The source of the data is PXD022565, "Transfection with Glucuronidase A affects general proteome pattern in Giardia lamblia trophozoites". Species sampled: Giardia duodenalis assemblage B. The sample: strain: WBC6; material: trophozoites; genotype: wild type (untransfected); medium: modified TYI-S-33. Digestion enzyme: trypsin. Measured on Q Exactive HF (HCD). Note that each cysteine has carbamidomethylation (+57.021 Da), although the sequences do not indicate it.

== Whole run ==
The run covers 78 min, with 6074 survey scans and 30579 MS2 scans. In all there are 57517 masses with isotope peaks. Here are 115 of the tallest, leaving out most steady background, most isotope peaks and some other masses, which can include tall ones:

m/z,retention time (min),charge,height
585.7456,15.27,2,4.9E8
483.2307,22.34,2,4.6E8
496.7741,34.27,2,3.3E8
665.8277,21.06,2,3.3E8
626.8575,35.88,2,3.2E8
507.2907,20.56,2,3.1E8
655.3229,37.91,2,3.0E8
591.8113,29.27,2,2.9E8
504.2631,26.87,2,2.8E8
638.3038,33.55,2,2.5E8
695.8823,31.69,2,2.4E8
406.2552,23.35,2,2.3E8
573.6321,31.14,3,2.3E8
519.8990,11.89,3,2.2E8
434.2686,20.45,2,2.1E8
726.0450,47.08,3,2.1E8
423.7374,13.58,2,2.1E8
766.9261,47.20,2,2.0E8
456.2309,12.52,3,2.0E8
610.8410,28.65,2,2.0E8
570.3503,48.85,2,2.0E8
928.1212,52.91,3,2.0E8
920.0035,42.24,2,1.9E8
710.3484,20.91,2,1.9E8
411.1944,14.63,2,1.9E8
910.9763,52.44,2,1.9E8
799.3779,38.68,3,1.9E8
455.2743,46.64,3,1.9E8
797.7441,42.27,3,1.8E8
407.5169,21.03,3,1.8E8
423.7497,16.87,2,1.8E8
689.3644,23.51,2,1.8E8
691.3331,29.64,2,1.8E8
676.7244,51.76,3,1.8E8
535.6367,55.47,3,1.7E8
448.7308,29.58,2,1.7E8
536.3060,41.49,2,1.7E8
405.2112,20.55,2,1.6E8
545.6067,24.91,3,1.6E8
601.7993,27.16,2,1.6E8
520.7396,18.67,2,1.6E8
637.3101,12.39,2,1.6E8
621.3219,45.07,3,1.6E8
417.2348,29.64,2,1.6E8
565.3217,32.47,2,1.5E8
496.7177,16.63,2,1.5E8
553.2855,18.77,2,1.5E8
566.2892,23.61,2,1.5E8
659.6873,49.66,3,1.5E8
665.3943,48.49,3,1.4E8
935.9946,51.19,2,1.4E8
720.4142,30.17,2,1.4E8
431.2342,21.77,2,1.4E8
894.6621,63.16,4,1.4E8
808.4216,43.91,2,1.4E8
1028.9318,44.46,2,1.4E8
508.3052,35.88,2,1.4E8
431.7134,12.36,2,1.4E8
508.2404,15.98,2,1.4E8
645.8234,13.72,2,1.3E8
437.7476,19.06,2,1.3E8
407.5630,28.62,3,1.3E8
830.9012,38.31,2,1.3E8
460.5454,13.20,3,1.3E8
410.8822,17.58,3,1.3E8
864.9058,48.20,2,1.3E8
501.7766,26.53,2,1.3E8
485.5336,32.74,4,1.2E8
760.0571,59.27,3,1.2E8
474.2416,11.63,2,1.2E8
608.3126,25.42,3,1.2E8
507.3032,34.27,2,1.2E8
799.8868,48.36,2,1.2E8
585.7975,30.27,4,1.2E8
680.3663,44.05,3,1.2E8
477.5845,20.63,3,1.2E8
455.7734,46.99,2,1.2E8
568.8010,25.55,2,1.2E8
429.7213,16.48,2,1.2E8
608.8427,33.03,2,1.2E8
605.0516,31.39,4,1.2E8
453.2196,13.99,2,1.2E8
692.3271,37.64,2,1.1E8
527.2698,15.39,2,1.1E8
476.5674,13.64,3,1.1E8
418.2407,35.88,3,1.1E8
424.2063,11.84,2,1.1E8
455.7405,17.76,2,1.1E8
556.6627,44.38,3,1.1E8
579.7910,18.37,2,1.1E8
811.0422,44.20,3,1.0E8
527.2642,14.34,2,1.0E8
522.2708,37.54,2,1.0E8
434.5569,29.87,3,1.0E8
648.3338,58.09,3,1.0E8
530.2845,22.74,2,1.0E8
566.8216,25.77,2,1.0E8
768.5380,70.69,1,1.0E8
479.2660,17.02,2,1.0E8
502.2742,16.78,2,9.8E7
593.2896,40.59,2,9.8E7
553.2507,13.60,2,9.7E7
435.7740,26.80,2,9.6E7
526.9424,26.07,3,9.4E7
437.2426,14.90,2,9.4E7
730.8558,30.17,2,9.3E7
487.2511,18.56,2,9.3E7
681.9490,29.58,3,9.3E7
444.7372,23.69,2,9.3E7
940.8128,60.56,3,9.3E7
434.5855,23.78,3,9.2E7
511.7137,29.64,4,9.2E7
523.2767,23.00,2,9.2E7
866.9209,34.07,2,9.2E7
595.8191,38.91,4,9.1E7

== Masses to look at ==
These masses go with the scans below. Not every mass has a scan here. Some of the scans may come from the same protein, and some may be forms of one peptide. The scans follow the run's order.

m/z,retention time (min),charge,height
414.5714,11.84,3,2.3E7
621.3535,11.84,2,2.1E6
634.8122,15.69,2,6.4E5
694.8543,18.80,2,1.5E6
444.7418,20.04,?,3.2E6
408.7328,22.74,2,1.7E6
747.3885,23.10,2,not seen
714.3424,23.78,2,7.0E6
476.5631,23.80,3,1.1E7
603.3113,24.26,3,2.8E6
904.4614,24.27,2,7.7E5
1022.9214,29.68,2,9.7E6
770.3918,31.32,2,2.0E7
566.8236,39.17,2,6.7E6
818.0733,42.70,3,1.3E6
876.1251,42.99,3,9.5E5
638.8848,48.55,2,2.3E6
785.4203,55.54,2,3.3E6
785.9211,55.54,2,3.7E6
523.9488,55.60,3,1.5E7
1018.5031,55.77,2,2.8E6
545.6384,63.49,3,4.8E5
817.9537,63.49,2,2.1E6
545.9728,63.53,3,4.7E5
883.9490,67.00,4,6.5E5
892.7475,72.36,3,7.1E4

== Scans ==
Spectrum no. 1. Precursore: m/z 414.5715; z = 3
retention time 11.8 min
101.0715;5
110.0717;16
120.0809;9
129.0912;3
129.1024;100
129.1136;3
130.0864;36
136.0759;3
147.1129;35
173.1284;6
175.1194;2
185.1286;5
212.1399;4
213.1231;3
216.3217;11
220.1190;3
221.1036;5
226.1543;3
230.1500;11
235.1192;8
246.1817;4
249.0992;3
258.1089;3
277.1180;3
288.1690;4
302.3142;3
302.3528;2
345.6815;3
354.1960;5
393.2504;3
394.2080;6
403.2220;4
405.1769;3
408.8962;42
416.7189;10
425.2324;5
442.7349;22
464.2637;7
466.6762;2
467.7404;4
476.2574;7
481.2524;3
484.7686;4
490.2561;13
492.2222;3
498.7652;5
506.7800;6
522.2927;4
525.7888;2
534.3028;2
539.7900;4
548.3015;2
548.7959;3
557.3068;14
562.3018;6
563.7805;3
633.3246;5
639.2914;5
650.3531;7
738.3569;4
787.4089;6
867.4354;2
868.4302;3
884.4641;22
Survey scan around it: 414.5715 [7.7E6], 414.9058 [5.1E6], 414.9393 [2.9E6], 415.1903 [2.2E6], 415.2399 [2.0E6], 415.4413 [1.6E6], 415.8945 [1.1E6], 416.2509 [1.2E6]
What each peak is:
y1 +K 147.1129
y2 +V 246.1817
y3 +F 393.2504
y4 +E 522.2927
y5 +Q 650.3531
y6 +H 787.4089
y6²⁺ 394.2080
y7 +P 884.4641
y7²⁺ 442.7349
y8²⁺ +K 506.7800
y9²⁺ +T 557.3068
b2 +KT 230.1500
b7²⁺ 425.2324
b8²⁺ +F 498.7652
b9²⁺ +V 548.3015
y1-H2O 129.1024
y1-NH3 130.0864
y5-NH3 633.3246
y7-NH3 867.4354
y9-NH3²⁺ 548.7959
b2-H2O 212.1399
b2-NH3 213.1231
b5-NH3²⁺ 288.1690
b7-NH3²⁺ 416.7189
b8-NH3²⁺ 490.2561
b9-NH3²⁺ 539.7900
precursor-NH3³⁺ 408.8962
internal-KP 226.1543
internal-PH 235.1192
internal-QE 258.1089
internal-EF 277.1180
internal-QEF 405.1769
internal-TKPH 464.2637
internal-PHQE 492.2222
internal-PHQEF 639.2914
internal-PHQEFV 738.3569
imm. Q 101.0715
imm. H 110.0717
imm. F 120.0809
Sequence: KTKPHQEFVK (0.99)

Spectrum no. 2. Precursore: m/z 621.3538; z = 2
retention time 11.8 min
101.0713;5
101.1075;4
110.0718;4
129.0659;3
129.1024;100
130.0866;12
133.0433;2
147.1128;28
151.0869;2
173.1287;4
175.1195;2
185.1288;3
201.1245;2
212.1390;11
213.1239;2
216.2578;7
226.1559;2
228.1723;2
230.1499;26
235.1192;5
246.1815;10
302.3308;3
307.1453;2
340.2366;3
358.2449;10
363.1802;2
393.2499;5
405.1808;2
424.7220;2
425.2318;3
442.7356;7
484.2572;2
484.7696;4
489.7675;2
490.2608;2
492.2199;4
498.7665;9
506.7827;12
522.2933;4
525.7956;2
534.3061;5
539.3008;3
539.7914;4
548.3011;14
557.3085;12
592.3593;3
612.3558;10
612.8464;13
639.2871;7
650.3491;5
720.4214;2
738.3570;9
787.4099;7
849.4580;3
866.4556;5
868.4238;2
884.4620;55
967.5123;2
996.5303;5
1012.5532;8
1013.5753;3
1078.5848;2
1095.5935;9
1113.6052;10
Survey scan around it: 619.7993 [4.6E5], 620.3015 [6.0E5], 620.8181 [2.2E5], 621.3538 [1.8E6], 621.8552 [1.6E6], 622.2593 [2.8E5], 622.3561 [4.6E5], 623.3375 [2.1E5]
The same neutral mass as scan 1, in a different charge state and at about the same time. The peaks in common include scan 1's y3, y4, y5, y6, y7, y7²⁺, y8²⁺ and y9²⁺.
What each peak is:
y1 +K 147.1128
y2 +V 246.1815
y3 +F 393.2499
y4 +E 522.2933
y5 +Q 650.3491
y6 +H 787.4099
y7 +P 884.4620
y7²⁺ 442.7356
y8 +K 1012.5532
y8²⁺ 506.7827
y9 +T 1113.6052
y9²⁺ 557.3085
b2 +KT 230.1499
b3 +K 358.2449
b5 +PH 592.3593
b6 +Q 720.4214
b7 +E 849.4580
b7²⁺ 425.2318
b8 +F 996.5303
b8²⁺ 498.7665
b9 +V 1095.5935
b9²⁺ 548.3011
y1-H2O 129.1024
y1-NH3 130.0866
y2-H2O 228.1723
y7-H2O 866.4556
b2-H2O 212.1390
b2-NH3 213.1239
b3-H2O 340.2366
b9-H2O²⁺ 539.3008
b9-NH3²⁺ 539.7914
a1 101.1075
precursor-NH3²⁺ 612.8464
internal-KP 226.1559
internal-PH 235.1192
internal-PHQ 363.1802
internal-PHQE 492.2199
internal-PHQEF 639.2871
internal-PHQEFV 738.3570
imm. Q 101.0713
imm. H 110.0718
Sequence: KTKPHQEFVK (0.99)

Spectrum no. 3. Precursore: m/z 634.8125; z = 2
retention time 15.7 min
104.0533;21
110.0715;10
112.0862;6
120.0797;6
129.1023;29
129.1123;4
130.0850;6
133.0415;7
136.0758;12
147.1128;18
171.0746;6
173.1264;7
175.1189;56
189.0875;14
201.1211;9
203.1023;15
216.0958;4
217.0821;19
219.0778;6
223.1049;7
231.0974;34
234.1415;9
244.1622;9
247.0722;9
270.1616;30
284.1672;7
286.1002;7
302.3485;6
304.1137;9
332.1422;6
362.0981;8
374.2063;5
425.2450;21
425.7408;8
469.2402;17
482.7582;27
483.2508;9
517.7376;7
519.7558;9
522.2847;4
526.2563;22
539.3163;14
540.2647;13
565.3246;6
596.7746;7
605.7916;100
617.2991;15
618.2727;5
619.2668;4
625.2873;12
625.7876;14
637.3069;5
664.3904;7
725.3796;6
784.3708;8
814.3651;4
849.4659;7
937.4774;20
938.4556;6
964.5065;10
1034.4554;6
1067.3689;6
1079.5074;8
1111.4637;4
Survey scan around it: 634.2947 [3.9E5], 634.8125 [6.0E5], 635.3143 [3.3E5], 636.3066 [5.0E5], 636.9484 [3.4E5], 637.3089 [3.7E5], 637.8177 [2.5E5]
What each peak is:
y1 +K 147.1128
y2 +H 284.1672
y7 725.3796
y9 +PD 937.4774
y9²⁺ 469.2402
y10²⁺ +T 519.7558
b2 +TE 231.0974
b3 +T 332.1422
y1-H2O 129.1023
y1-NH3 130.0850
a2 203.1023
imm. H 110.0715
Sequence: TETPDAEAAVHK (0.90)

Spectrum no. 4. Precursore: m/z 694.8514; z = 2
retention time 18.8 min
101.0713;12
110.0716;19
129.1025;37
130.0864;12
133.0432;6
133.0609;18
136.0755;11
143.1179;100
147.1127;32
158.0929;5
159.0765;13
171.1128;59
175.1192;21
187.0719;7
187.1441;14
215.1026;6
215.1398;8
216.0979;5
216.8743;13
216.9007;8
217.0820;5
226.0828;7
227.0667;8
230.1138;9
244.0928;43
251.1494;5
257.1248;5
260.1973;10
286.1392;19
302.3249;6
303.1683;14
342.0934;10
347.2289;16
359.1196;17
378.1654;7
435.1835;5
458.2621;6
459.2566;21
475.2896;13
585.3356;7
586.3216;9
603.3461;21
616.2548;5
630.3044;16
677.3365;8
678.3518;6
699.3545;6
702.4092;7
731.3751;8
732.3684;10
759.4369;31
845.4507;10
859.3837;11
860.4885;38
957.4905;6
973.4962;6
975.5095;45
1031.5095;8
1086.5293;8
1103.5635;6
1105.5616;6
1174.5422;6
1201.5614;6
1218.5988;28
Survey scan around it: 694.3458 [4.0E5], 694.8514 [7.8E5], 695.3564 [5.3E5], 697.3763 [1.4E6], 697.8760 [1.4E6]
What each peak is:
y1 +K 147.1127
y2 +I 260.1973
y3 +S 347.2289
y4 +Q 475.2896
y5 +Q 603.3461
y6 +V 702.4092
y7 +G 759.4369
y8 +T 860.4885
y9 +D 975.5095
y10 +Q 1103.5635
y11 +D 1218.5988
b2 +AV 171.1128
b3 +D 286.1392
y1-H2O 129.1025
y1-NH3 130.0864
y4-NH3 458.2621
y5-H2O 585.3356
y5-NH3 586.3216
y9-H2O 957.4905
y11-NH3 1201.5614
a2 143.1179
internal-TG 159.0765
internal-VD 215.1026
internal-QS 216.0979
internal-DT 217.0820
internal-DQ 244.0928
internal-QQ 257.1248
internal-DQD 359.1196
imm. Q 101.0713
Sequence: AVDQDTGVQQSIK (0.99)

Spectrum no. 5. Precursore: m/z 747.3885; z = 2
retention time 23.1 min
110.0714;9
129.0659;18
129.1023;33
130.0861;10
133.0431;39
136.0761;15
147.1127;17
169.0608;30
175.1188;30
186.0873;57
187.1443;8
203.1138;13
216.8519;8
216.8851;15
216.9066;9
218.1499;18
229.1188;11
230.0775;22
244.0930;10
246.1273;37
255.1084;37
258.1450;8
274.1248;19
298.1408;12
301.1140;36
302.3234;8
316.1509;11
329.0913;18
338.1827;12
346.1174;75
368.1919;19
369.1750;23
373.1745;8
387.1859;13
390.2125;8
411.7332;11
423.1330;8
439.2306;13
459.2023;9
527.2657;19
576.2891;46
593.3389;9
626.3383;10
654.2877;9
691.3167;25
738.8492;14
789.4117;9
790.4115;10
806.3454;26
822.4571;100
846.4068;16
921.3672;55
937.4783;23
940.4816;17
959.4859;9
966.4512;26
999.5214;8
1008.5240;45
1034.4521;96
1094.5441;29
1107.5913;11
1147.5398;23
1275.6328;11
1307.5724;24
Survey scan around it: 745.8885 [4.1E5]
What each peak is:
y1 +R 175.1188
y3 +NT 390.2125
y4 +H 527.2657
y5 +V 626.3383
y7 +PV 822.4571
y7²⁺ 411.7332
y8 +D 937.4783
y9 +A 1008.5240
y10 +V 1107.5913
b2 +LD 229.1188
b3 +S 316.1509
b4 +A 387.1859
b3-H2O 298.1408
b4-H2O 369.1750
internal-SAV 258.1450
internal-DSAV 373.1745
imm. H 110.0714
Sequence: LDSAVADPVVHNTR (0.99)

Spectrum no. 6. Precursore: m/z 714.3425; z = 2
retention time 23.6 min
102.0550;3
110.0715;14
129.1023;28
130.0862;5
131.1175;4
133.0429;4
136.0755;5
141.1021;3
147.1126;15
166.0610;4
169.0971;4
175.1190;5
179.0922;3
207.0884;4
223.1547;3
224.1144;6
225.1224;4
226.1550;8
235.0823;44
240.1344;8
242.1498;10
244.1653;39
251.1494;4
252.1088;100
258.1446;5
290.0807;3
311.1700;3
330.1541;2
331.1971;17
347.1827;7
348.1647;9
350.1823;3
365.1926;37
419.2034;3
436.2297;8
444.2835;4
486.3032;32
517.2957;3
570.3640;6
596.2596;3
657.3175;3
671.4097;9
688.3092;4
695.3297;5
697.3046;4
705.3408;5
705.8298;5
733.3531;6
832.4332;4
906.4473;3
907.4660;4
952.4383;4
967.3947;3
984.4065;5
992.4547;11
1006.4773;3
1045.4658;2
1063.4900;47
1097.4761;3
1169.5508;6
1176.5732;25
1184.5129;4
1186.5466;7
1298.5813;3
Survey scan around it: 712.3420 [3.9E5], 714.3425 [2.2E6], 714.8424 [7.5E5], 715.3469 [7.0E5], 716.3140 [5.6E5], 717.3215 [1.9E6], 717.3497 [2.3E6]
What each peak is:
y1 +K 147.1126
y2 +P 244.1653
y3 +S 331.1971
y4 +L 444.2835
y6 +CE 733.3531
y8 +CV 992.4547
y9 +A 1063.4900
y10 +I 1176.5732
y11²⁺ +H 657.3175
b2 +NH 252.1088
b3 +I 365.1926
b4 +A 436.2297
b5 +C 596.2596
b6 +V 695.3297
b6²⁺ 348.1647
b8 +CE 984.4065
b9 +L 1097.4761
b10 +S 1184.5129
y1-H2O 129.1023
y1-NH3 130.0862
y2-H2O 226.1550
b2-NH3 235.0823
b3-H2O 347.1827
b4-NH3 419.2034
a2 224.1144
precursor-H2O²⁺ 705.3408
precursor-NH3²⁺ 705.8298
internal-HI-CO 223.1547
internal-HI 251.1494
internal-CE 290.0807
imm. E 102.0550
imm. H 110.0715
imm. C(cam) 133.0429
Sequence: NHIACVCELSPK (0.99)

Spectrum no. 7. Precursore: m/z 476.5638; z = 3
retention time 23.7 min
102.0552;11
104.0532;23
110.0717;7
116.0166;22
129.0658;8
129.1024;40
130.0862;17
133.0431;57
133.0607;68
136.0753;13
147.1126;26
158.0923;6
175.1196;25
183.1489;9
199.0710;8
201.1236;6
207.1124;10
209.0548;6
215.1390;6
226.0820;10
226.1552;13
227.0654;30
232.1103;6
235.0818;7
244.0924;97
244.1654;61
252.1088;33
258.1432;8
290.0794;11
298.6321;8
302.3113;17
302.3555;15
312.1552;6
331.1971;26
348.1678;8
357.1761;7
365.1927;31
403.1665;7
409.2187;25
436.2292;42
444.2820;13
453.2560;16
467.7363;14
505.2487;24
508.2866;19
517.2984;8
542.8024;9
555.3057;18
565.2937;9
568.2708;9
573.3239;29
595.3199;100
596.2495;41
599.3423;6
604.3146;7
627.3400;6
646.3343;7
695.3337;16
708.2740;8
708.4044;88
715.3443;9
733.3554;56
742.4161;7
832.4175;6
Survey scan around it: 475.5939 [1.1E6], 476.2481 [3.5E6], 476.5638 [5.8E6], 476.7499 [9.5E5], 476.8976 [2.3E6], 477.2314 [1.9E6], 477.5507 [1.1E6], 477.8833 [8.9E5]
The same neutral mass as scan 6, at another charge and at about the same time. Recurring here: scan 6's b4, b6, b6²⁺, y1, y2, y3, y4 and y6.
What each peak is:
y1 +K 147.1126
y2 +P 244.1654
y3 +S 331.1971
y4 +L 444.2820
y5 +E 573.3239
y6 +C 733.3554
y7 +V 832.4175
b2 +NH 252.1088
b3 +I 365.1927
b4 +A 436.2292
b5²⁺ +C 298.6321
b6 +V 695.3337
b6²⁺ 348.1678
y1-H2O 129.1024
y1-NH3 130.0862
y2-H2O 226.1552
y6-H2O 715.3443
b2-NH3 235.0818
internal-CEL 403.1665
imm. E 102.0552
imm. H 110.0717
imm. C(cam) 133.0431
Sequence: NHIACVCELSPK (0.99)
Probable co-eluting peptide: DQLSVYAR (2+, m/z 476.25): y1 175.1196, b2 244.0924, b3 357.1761, y3 409.2187, y4 508.2866, y5 595.3199, y6 708.4044

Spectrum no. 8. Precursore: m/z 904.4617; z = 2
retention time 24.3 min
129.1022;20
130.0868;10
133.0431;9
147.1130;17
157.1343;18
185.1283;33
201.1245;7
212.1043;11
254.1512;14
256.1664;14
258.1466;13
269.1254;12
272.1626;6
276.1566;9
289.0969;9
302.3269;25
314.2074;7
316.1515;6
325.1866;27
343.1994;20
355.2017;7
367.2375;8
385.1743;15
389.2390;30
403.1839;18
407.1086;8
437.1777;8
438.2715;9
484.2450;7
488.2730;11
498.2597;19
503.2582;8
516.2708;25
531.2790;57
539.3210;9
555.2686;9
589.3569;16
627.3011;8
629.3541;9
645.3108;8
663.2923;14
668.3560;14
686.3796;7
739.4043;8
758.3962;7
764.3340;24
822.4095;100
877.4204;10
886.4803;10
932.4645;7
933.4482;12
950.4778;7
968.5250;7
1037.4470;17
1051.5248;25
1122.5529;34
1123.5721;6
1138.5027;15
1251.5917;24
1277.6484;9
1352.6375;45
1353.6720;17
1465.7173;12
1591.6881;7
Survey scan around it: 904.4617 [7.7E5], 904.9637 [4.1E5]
What each peak is:
y1 +K 147.1130
y2 +E 276.1566
y5 +PSA 531.2790
y8 +PGH 822.4095
y9 +Q 950.4778
y10 +T 1051.5248
y11 +A 1122.5529
y12 +E 1251.5917
y13 +T 1352.6375
y14 +L 1465.7173
b2 +AI 185.1283
b3 +A 256.1664
b4 +S 343.1994
b7 +LTE 686.3796
b13 1277.6484
y1-H2O 129.1022
y1-NH3 130.0868
y2-H2O 258.1466
y9-H2O 932.4645
y9-NH3 933.4482
b4-H2O 325.1866
b5-H2O 438.2715
b6-H2O 539.3210
b7-H2O 668.3560
b8-H2O 739.4043
b12-NH3 1123.5721
a2 157.1343
internal-SL 201.1245
internal-IAS-H2O 254.1512
internal-IAS 272.1626
internal-PSAE 385.1743
internal-TEAT 403.1839
Sequence: AIASLTEATQPGHPSAEK (0.99)

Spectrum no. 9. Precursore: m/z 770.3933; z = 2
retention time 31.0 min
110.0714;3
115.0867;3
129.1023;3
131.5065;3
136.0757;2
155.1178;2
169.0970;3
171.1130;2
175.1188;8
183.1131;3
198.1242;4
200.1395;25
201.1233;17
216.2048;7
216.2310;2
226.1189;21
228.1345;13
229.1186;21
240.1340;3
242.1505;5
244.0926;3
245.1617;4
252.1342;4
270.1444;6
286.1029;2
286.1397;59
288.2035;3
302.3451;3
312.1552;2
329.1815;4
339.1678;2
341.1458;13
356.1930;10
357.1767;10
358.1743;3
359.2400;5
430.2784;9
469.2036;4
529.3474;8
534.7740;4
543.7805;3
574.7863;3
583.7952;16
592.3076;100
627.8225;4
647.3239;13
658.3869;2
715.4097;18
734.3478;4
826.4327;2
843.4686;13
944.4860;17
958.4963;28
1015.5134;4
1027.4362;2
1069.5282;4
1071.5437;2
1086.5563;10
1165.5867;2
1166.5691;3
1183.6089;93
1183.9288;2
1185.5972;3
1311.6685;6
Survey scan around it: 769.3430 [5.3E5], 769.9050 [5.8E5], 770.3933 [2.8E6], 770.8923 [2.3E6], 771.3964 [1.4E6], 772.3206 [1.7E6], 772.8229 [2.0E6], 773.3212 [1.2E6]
What each peak is:
y1 +R 175.1188
y2 +L 288.2035
y3 +A 359.2400
y4 +A 430.2784
y5 +V 529.3474
y6 +E 658.3869
y7 +G 715.4097
y8 +Q 843.4686
y9 +D 958.4963
y10 +Q 1086.5563
y10²⁺ 543.7805
y11 +P 1183.6089
y11²⁺ 592.3076
y12²⁺ +A 627.8225
y13 +G 1311.6685
b2 +DL 229.1186
b3 +G 286.1397
b4 +A 357.1767
y10-NH3 1069.5282
y10-H2O²⁺ 534.7740
y11-H2O 1165.5867
y11-NH3²⁺ 583.7952
b4-H2O 339.1678
a2 201.1233
a4 329.1815
internal-AP 169.0970
internal-LG 171.1130
internal-PQ-CO 198.1242
internal-PQ 226.1189
internal-LGA 242.1505
internal-QD 244.0926
internal-PQD 341.1458
internal-PQDQ 469.2036
Sequence: DLGAPQDQGEVAALR (0.99)

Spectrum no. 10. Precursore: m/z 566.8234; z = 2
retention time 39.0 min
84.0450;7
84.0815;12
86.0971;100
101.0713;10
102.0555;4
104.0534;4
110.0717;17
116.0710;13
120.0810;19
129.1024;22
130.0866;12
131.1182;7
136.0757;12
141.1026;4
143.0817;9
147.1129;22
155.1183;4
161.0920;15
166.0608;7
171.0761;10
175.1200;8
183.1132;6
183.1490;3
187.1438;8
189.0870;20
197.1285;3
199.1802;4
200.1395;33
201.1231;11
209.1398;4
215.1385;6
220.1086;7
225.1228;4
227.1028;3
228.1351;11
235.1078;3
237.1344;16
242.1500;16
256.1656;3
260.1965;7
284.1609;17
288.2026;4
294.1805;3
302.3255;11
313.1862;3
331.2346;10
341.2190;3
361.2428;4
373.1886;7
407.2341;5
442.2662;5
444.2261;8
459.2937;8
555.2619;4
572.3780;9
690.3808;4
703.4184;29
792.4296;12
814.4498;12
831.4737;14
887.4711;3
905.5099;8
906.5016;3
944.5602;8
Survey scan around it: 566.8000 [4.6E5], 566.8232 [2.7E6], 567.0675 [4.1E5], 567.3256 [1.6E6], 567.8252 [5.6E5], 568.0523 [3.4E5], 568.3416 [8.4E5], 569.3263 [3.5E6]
What each peak is:
y1 +K 147.1129
y2 +L 260.1965
y3 +A 331.2346
y4 +Q 459.2937
y5 +I 572.3780
y6 +M 703.4184
y7 +Q 831.4737
y8 +L 944.5602
b2 +ST 189.0870
y1-H2O 129.1024
y1-NH3 130.0866
y4-NH3 442.2662
y7-NH3 814.4498
b2-H2O 171.0761
b3-H2O 284.1609
a2 161.0920
internal-TL-CO 187.1438
internal-TL-H2O 197.1285
internal-TL 215.1385
internal-LQ 242.1500
internal-IQA 313.1862
internal-LQM 373.1886
internal-MIQA 444.2261
imm. Q-NH3 84.0450
imm. K-NH3 84.0815
imm. L/I 86.0971
imm. Q 101.0713
imm. M 104.0534
Sequence: STLQMIQALK (0.99)

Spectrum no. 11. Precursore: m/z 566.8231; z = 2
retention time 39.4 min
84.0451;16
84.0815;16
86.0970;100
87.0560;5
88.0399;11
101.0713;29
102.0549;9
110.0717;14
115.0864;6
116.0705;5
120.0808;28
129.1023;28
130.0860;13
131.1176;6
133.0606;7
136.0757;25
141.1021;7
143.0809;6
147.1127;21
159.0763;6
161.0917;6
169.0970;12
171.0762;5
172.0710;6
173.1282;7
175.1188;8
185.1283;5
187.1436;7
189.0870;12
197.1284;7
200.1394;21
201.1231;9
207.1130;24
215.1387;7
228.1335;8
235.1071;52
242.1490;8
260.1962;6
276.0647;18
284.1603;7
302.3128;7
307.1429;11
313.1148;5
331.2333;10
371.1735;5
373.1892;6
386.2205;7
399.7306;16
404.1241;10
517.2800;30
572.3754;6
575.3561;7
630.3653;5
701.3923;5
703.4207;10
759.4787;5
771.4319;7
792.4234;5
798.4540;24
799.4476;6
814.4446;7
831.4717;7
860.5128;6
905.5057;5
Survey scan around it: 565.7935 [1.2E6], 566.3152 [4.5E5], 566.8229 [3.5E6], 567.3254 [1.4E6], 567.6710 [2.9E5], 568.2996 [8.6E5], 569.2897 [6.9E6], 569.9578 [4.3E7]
Same precursor as scan 10 and at about the same time. Recurring here: that scan's b2, y1, y2, y3, y5, y6 and y7.
What each peak is:
y1 +K 147.1127
y2 +L 260.1962
y3 +A 331.2333
y5 +IQ 572.3754
y6 +M 703.4207
y7 +Q 831.4717
b2 +ST 189.0870
y1-H2O 129.1023
y1-NH3 130.0860
y7-NH3 814.4446
b2-H2O 171.0762
b3-H2O 284.1603
a2 161.0917
internal-LQM 373.1892
imm. Q-NH3 84.0451
imm. K-NH3 84.0815
imm. L/I 86.0970
imm. Q 101.0713
Sequence: STLQMIQALK (0.99)

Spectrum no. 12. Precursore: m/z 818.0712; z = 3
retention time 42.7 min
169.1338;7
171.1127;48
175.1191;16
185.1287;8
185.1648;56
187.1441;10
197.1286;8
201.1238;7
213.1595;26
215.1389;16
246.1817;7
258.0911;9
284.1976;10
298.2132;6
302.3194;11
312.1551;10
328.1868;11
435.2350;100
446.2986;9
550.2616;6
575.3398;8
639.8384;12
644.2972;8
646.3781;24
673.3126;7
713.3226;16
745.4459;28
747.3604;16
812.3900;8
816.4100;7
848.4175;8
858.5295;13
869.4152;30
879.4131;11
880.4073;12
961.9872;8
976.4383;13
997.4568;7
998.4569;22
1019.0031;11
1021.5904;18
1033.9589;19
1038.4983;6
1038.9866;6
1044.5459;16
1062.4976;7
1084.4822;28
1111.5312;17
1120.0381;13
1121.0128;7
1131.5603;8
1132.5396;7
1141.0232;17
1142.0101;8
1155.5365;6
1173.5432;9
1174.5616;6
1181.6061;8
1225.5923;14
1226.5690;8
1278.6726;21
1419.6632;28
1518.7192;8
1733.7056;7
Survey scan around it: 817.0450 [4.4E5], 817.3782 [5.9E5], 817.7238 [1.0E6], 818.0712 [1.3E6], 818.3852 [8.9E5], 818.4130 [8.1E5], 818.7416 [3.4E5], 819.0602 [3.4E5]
What each peak is:
y2 +VK 246.1817
y4 +SL 446.2986
y5 +E 575.3398
y6 +A 646.3781
y7 +V 745.4459
y8 +L 858.5295
y9 +Y 1021.5904
y10 +C 1181.6061
y11 +P 1278.6726
y11²⁺ 639.8384
y19²⁺ 1019.0031
y21²⁺ +DS 1120.0381
b2 +VL 213.1595
b3 +D 328.1868
b7 644.2972
b12 1173.5432
y4-NH3²⁺ 215.1389
y21-NH3²⁺ 1111.5312
b12-H2O 1155.5365
a2 185.1648
internal-LVA 284.1976
Sequence: VLDSDGGKAENSPCYLVAESLVK picked at isotope +1 (0.99)

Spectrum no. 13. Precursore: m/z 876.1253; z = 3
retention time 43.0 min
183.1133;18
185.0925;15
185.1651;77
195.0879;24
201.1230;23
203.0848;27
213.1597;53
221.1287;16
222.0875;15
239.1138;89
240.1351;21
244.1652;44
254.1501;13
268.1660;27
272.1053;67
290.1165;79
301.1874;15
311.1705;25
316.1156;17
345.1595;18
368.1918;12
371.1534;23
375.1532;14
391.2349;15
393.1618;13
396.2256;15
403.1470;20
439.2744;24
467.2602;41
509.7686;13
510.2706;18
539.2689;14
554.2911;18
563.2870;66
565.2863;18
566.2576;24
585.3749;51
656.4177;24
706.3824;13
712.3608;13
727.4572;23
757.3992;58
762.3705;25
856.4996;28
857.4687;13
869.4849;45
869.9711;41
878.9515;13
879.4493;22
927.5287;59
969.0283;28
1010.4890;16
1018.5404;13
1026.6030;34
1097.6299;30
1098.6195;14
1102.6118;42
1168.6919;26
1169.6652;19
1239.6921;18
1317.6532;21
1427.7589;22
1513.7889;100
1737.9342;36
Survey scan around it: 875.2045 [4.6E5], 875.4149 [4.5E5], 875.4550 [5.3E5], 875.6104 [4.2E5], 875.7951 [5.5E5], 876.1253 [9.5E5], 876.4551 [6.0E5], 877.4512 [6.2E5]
What each peak is:
y6 585.3749
y7 +A 656.4177
y8 +A 727.4572
y9 +E 856.4996
y10 +A 927.5287
y11 +V 1026.6030
y12 +A 1097.6299
y14 +AA 1239.6921
y16 +ST 1427.7589
y20 1737.9342
y20²⁺ 869.4849
y23²⁺ +GAA 969.0283
y24²⁺ +V 1018.5404
y26²⁺ +PA 1102.6118
b2 +MA 203.0848
b3 +S 290.1165
b3-H2O 272.1053
b4-H2O 403.1470
internal-AAP 240.1351
internal-PAV 268.1660
internal-AAPA 311.1705
internal-PAVGA 396.2256
internal-PAVGAA 467.2602
Sequence: MASMPAVGAAPAAASTAAAVAEAAPAAAKK picked at isotope +2 (0.99)

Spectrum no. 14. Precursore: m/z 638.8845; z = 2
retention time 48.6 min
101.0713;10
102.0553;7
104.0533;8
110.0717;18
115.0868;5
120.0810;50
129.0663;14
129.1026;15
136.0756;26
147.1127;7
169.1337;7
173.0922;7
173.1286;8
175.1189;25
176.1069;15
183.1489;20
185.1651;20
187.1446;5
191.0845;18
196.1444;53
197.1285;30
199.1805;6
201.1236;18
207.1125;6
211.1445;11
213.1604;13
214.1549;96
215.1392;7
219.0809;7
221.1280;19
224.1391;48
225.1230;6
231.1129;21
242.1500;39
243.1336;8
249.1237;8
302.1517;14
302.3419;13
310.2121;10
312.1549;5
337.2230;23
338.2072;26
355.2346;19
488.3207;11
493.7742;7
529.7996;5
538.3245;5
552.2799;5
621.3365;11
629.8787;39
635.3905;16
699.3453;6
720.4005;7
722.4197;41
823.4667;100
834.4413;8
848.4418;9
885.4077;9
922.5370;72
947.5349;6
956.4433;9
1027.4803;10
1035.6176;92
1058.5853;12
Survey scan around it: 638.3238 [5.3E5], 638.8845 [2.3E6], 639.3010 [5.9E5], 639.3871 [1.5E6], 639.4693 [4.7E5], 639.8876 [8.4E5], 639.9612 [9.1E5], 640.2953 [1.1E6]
What each peak is:
y1 +R 175.1189
y4 +SLL 488.3207
y5 +F 635.3905
y6 +S 722.4197
y7 +T 823.4667
y8 +V 922.5370
y9 +I 1035.6176
b2 +QI 242.1500
b3 +I 355.2346
b2-H2O 224.1391
b2-NH3 225.1230
b3-H2O 337.2230
b3-NH3 338.2072
b5-NH3 538.3245
a1 101.0713
a2 214.1549
precursor-H2O²⁺ 629.8787
internal-VT-CO 173.1286
internal-IV-CO 185.1651
internal-VT 201.1236
internal-IV 213.1604
imm. F 120.0810
Sequence: QIIVTSFSLLR (0.99)

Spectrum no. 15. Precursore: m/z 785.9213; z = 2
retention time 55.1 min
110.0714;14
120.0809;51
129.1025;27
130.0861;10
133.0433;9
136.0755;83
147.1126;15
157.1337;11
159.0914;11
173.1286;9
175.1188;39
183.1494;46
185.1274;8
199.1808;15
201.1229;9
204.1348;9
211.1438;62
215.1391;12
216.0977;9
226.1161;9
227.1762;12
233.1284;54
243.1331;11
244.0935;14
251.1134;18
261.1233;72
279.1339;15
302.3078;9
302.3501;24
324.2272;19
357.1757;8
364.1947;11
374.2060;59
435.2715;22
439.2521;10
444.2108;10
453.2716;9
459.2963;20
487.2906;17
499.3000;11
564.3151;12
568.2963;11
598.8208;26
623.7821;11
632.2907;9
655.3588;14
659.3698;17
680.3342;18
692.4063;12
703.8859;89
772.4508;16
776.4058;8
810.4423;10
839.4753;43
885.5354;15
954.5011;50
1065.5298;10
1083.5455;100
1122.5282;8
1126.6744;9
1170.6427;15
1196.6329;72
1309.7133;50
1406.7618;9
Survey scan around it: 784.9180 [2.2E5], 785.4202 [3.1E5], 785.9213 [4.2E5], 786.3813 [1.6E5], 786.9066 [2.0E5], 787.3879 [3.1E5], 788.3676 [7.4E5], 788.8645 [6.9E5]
What each peak is:
y1 +R 175.1188
y3 +LF 435.2715
y4 +E 564.3151
y5 +K 692.4063
y6 +F 839.4753
y7 +D 954.5011
y8 +E 1083.5455
y9 +I 1196.6329
y9²⁺ 598.8208
y10 +L 1309.7133
y10²⁺ 655.3588
y11 +P 1406.7618
y11²⁺ 703.8859
b2 +YP 261.1233
b3 +L 374.2060
b4 +I 487.2906
y8-H2O 1065.5298
a2 233.1284
a4 459.2963
precursor-H2O²⁺ 776.4058
internal-PL-CO 183.1494
internal-LI-CO 199.1808
internal-PL 211.1438
internal-IE-CO 215.1391
internal-LI 227.1762
internal-IE 243.1331
internal-PLI 324.2272
internal-PLIE 453.2716
internal-PLIED 568.2963
imm. F 120.0809
imm. Y 136.0755
Sequence: YPLIEDFKELFR picked at isotope +1 (0.99)

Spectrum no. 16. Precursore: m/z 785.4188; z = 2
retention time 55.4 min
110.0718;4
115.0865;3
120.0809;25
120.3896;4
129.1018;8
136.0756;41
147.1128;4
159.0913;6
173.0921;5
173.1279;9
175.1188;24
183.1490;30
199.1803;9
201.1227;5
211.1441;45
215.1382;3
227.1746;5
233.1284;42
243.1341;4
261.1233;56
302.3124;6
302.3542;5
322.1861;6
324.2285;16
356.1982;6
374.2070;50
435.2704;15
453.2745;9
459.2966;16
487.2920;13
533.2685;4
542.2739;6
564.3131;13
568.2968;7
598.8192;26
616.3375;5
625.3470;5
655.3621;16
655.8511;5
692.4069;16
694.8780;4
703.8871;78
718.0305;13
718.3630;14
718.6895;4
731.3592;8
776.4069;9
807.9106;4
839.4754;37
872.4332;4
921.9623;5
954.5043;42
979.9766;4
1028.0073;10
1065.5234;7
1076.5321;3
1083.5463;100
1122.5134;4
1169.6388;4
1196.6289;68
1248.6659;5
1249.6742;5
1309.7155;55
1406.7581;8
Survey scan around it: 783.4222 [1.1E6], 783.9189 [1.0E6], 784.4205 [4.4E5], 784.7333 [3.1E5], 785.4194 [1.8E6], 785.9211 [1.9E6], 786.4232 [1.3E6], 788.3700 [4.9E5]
What each peak is:
y1 +R 175.1188
y2 +F 322.1861
y3 +L 435.2704
y4 +E 564.3131
y5 +K 692.4069
y6 +F 839.4754
y7 +D 954.5043
y8 +E 1083.5463
y8²⁺ 542.2739
y9 +I 1196.6289
y9²⁺ 598.8192
y10 +L 1309.7155
y10²⁺ 655.3621
y11 +P 1406.7581
y11²⁺ 703.8871
b2 +YP 261.1233
b3 +L 374.2070
b4 +I 487.2920
b5 +E 616.3375
b6 +D 731.3592
y8-H2O²⁺ 533.2685
y11-H2O²⁺ 694.8780
b3-H2O 356.1982
a2 233.1284
a4 459.2966
precursor-H2O²⁺ 776.4069
internal-PL-CO 183.1490
internal-LI-CO 199.1803
internal-PL 211.1441
internal-IE-CO 215.1382
internal-LI 227.1746
internal-IE 243.1341
internal-PLI 324.2285
internal-PLIED 568.2968
imm. F 120.0809
imm. Y 136.0756
Sequence: YPLIEDFKELFR (0.99)

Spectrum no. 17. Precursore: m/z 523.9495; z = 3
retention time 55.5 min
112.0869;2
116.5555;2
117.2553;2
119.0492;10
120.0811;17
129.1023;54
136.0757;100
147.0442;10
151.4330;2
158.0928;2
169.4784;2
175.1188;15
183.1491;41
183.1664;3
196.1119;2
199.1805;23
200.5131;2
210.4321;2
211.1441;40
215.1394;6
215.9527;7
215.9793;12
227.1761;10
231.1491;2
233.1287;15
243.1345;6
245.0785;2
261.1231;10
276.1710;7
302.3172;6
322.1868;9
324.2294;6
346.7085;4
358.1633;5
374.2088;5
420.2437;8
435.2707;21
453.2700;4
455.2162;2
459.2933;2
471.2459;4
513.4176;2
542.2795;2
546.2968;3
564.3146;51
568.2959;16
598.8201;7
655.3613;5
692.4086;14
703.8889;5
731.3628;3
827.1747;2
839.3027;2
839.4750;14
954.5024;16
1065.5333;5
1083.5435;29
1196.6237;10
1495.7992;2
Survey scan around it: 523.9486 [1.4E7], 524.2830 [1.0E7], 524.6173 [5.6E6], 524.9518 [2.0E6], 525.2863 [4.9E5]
The same neutral mass as scan 16, at another charge and at about the same time. The peaks in common include scan 16's y6, y7, y8, y8²⁺, y9, y9²⁺, y10²⁺ and y11²⁺.
What each peak is:
y1 +R 175.1188
y2 +F 322.1868
y3 +L 435.2707
y4 +E 564.3146
y5 +K 692.4086
y5²⁺ 346.7085
y6 +F 839.4750
y6²⁺ 420.2437
y7 +D 954.5024
y8 +E 1083.5435
y8²⁺ 542.2795
y9 +I 1196.6237
y9²⁺ 598.8201
y10²⁺ +L 655.3613
y11²⁺ +P 703.8889
b2 +YP 261.1231
b3 +L 374.2088
b6 +IED 731.3628
y1-NH3 158.0928
y4-H2O 546.2968
y8-H2O 1065.5333
a2 233.1287
internal-PL-CO 183.1491
internal-LI-CO 199.1805
internal-PL 211.1441
internal-IE-CO 215.1394
internal-LI 227.1761
internal-IE 243.1345
internal-ED 245.0785
internal-FK 276.1710
internal-PLI 324.2294
internal-IED 358.1633
internal-PLIE 453.2700
internal-LIED 471.2459
internal-PLIED 568.2959
imm. R-NH3 112.0869
imm. F 120.0811
imm. Y 136.0757
Sequence: YPLIEDFKELFR (0.99)

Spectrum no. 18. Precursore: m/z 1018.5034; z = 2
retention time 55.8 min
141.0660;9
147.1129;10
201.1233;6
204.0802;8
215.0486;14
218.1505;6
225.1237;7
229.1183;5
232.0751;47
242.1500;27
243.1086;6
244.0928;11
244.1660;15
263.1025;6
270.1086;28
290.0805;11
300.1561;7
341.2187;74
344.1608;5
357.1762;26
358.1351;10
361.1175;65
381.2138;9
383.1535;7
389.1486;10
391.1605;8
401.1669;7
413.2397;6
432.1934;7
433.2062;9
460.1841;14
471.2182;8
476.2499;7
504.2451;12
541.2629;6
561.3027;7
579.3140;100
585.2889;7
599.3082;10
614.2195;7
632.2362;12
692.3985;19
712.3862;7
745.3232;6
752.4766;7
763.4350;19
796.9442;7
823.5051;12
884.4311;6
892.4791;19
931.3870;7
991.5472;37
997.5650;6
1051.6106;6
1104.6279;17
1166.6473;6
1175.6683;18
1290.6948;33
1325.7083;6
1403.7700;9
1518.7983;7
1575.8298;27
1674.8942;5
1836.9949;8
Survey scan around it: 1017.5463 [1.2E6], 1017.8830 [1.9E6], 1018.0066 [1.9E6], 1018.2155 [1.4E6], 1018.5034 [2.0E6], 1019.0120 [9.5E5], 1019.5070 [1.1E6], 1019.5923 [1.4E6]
What each peak is: -
Sequence: no peptide assigned

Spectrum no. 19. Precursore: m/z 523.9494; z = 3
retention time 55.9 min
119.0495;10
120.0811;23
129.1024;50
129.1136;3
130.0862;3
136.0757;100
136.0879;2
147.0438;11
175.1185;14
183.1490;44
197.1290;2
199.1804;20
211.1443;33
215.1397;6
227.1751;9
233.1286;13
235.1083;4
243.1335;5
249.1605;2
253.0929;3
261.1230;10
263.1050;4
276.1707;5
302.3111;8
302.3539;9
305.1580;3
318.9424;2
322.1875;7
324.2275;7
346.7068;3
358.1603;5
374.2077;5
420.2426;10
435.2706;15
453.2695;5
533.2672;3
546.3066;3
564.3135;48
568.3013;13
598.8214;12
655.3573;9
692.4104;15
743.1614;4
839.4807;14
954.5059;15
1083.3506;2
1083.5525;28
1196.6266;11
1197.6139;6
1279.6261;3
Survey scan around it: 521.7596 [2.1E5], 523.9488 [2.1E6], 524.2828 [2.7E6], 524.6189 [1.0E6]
The same precursor as scan 17 and at about the same time. Recurring here: scan 17's y5²⁺, y6, y6²⁺, y7, y8, y9, y9²⁺ and y10²⁺.
What each peak is:
y1 +R 175.1185
y2 +F 322.1875
y3 +L 435.2706
y4 +E 564.3135
y5 +K 692.4104
y5²⁺ 346.7068
y6 +F 839.4807
y6²⁺ 420.2426
y7 +D 954.5059
y8 +E 1083.5525
y9 +I 1196.6266
y9²⁺ 598.8214
y10²⁺ +L 655.3573
b2 +YP 261.1230
b3 +L 374.2077
y2-NH3 305.1580
y4-H2O 546.3066
y8-H2O²⁺ 533.2672
a2 233.1286
internal-PL-CO 183.1490
internal-LI-CO 199.1804
internal-PL 211.1443
internal-IE-CO 215.1397
internal-LI 227.1751
internal-DF-CO 235.1083
internal-IE 243.1335
internal-DF 263.1050
internal-FK 276.1707
internal-PLI 324.2275
internal-IED 358.1603
internal-PLIE 453.2695
internal-PLIED 568.3013
imm. F 120.0811
imm. R 129.1136
imm. Y 136.0757
Sequence: YPLIEDFKELFR (0.99)

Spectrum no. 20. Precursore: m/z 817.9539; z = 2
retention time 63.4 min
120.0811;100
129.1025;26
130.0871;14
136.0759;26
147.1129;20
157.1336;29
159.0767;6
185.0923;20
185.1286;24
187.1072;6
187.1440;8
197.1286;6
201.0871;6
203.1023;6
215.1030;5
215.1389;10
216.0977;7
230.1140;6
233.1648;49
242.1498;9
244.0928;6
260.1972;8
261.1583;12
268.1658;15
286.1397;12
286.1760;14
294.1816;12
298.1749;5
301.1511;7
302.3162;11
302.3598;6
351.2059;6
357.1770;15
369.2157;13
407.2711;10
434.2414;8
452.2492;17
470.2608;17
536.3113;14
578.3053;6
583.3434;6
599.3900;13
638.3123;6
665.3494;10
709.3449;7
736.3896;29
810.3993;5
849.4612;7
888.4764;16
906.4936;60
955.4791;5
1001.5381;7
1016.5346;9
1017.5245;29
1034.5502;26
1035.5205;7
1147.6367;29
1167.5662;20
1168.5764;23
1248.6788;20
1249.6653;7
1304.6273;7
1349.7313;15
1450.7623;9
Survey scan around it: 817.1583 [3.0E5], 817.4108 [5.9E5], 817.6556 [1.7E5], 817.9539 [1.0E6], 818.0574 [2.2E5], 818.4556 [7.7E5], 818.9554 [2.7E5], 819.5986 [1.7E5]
What each peak is:
y1 +K 147.1129
y2 +L 260.1972
y3 +F 407.2711
y4 +E 536.3113
y5 +E 665.3494
y6 +A 736.3896
y7 +I 849.4612
y8 +G 906.4936
y9 +Q 1034.5502
y10 +L 1147.6367
y11 +T 1248.6788
y12 +T 1349.7313
y13 +T 1450.7623
b2 +AL 185.1286
b3 +T 286.1760
y1-H2O 129.1025
y1-NH3 130.0871
y8-H2O 888.4764
y9-H2O 1016.5346
y9-NH3 1017.5245
b3-H2O 268.1658
b4-H2O 369.2157
b5-H2O 470.2608
b6-H2O 583.3434
a2 157.1336
internal-TT-H2O 185.0923
internal-LT-CO 187.1440
internal-LT-H2O 197.1286
internal-AE 201.0871
internal-TT 203.1023
internal-LT 215.1389
internal-FL-CO 233.1648
internal-LQ 242.1498
internal-FL 261.1583
imm. F 120.0811
Sequence: ALTTTLQGIAEEFLK (0.99)

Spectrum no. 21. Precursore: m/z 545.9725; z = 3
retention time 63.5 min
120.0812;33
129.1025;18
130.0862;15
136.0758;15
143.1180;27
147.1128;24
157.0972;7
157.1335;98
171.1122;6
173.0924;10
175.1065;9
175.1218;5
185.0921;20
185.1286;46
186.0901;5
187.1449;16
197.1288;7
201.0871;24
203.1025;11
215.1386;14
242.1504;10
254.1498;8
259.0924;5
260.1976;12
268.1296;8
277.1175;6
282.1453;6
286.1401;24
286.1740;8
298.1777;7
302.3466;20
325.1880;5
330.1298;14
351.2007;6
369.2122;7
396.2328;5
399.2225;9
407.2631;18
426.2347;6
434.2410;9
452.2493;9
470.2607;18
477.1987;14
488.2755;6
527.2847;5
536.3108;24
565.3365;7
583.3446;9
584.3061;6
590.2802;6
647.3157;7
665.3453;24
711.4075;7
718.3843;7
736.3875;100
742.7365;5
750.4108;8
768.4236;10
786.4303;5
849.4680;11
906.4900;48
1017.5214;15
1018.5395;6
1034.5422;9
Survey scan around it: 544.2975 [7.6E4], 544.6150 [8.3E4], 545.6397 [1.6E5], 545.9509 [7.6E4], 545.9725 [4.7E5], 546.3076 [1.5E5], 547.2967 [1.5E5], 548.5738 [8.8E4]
What each peak is:
y1 +K 147.1128
y2 +L 260.1976
y3 +F 407.2631
y4 +E 536.3108
y5 +E 665.3453
y6 +A 736.3875
y7 +I 849.4680
y8 +G 906.4900
y9 +Q 1034.5422
b2 +AL 185.1286
b3 +T 286.1740
b5 +TT 488.2755
b8 +LQG 786.4303
y1-H2O 129.1025
y1-NH3 130.0862
y6-H2O 718.3843
y9-NH3 1017.5214
b4-H2O 369.2122
b5-H2O 470.2607
b6-H2O 583.3446
b7-H2O 711.4075
b8-H2O 768.4236
a2 157.1335
internal-GI-CO 143.1180
internal-GI 171.1122
internal-AE-CO 173.0924
internal-TT-CO 175.1065
internal-TT-H2O 185.0921
internal-LT-CO 187.1449
internal-LT-H2O 197.1288
internal-AE 201.0871
internal-TT 203.1025
internal-LT 215.1386
internal-LQ 242.1504
internal-EE 259.0924
internal-EF 277.1175
internal-AEE 330.1298
internal-AEEF 477.1987
imm. F 120.0812
Sequence: ALTTTLQGIAEEFLK picked at isotope +1 (0.99)

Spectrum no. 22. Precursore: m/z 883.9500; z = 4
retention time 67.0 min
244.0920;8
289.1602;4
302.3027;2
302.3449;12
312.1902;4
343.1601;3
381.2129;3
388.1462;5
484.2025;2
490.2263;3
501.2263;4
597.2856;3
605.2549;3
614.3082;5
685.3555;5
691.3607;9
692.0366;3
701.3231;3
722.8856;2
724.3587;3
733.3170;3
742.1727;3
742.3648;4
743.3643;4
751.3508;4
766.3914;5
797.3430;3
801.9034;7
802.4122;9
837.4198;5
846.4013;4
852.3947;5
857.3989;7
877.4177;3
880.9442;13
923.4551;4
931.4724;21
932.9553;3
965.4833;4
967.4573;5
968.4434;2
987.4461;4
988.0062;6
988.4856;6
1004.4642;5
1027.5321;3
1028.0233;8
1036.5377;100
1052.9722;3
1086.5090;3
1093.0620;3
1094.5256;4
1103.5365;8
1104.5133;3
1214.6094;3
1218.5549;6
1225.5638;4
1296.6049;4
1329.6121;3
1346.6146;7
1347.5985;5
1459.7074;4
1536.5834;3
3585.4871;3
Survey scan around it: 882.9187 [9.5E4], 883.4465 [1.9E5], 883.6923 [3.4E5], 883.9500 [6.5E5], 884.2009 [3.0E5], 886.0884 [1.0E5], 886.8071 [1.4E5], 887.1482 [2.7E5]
What each peak is:
y2 +NR 289.1602
y11²⁺ 722.8856
y12²⁺ +S 766.3914
y13²⁺ +A 801.9034
y14²⁺ +A 837.4198
y15²⁺ +S 880.9442
y16²⁺ +T 931.4724
y17²⁺ +L 988.0062
y18²⁺ +P 1036.5377
y18³⁺ 691.3607
y19²⁺ +I 1093.0620
y21²⁺ +DQ 1214.6094
b4 388.1462
b5 +L 501.2263
b6 +L 614.3082
b7 +Q 742.3648
b8 +D 857.3989
b9 +F 1004.4642
b10 +V 1103.5365
b11 +D 1218.5549
b12 +Q 1346.6146
b13 +I 1459.7074
y18-H2O²⁺ 1027.5321
y18-NH3²⁺ 1028.0233
b5-NH3 484.2025
b6-NH3 597.2856
b7-H2O 724.3587
b9-NH3 987.4461
b10-NH3 1086.5090
b12-NH3 1329.6121
internal-QD 244.0920
internal-PLT 312.1902
internal-NDL 343.1601
internal-QDFV 490.2263
b7 M+1 743.3643
y13²⁺ M+1 802.4122
Sequence: TGNDLLQDFVDQIPLTSAASYLCHLAIRENR picked at isotope +2 (0.99)

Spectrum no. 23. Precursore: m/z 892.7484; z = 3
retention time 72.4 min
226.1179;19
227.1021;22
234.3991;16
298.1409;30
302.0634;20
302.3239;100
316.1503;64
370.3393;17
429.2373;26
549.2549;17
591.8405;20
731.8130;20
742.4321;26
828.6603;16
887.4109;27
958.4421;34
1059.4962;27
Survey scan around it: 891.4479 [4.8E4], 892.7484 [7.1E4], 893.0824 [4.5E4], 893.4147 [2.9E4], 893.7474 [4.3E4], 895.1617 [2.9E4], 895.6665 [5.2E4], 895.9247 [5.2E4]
What each peak is:
y7 887.4109
y8 +A 958.4421
y9 +T 1059.4962
b3 +[Acetyl]-TTA 316.1503
b4 +L 429.2373
b2-H2O 227.1021
b3-H2O 298.1409
Sequence: [Acetyl]-TTALSSQEQLCIDGATATSMMVYR (0.60)

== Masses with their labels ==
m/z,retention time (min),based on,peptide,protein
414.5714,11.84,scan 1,KTKPHQEFVK,-
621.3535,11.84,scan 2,KTKPHQEFVK,-
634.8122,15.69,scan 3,TETPDAEAAVHK,-
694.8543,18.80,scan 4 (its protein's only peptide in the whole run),AVDQDTGVQQSIK,Chaperone protein DnaK HSP70 (A0A132P0N6) (rests on one peptide)
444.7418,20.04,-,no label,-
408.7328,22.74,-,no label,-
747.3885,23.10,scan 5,LDSAVADPVVHNTR,-
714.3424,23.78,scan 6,NHIACVCELSPK,-
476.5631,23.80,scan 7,NHIACVCELSPK,-
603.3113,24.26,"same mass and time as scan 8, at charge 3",AIASLTEATQPGHPSAEK,-
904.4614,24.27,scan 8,AIASLTEATQPGHPSAEK,-
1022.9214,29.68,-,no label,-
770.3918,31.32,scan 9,DLGAPQDQGEVAALR,-
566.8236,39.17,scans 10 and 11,STLQMIQALK,-
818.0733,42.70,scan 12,VLDSDGGKAENSPCYLVAESLVK picked at isotope +1,-
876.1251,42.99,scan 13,MASMPAVGAAPAAASTAAAVAEAAPAAAKK picked at isotope +2,-
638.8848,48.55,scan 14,QIIVTSFSLLR,-
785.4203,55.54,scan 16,YPLIEDFKELFR,-
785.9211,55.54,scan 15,YPLIEDFKELFR picked at isotope +1,-
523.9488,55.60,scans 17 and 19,YPLIEDFKELFR,-
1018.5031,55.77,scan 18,no label,-
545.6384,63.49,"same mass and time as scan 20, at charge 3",ALTTTLQGIAEEFLK,-
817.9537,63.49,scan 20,ALTTTLQGIAEEFLK,-
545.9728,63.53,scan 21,ALTTTLQGIAEEFLK picked at isotope +1,-
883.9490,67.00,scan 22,TGNDLLQDFVDQIPLTSAASYLCHLAIRENR picked at isotope +2,-
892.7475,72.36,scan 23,[Acetyl]-TTALSSQEQLCIDGATATSMMVYR (uncertain),-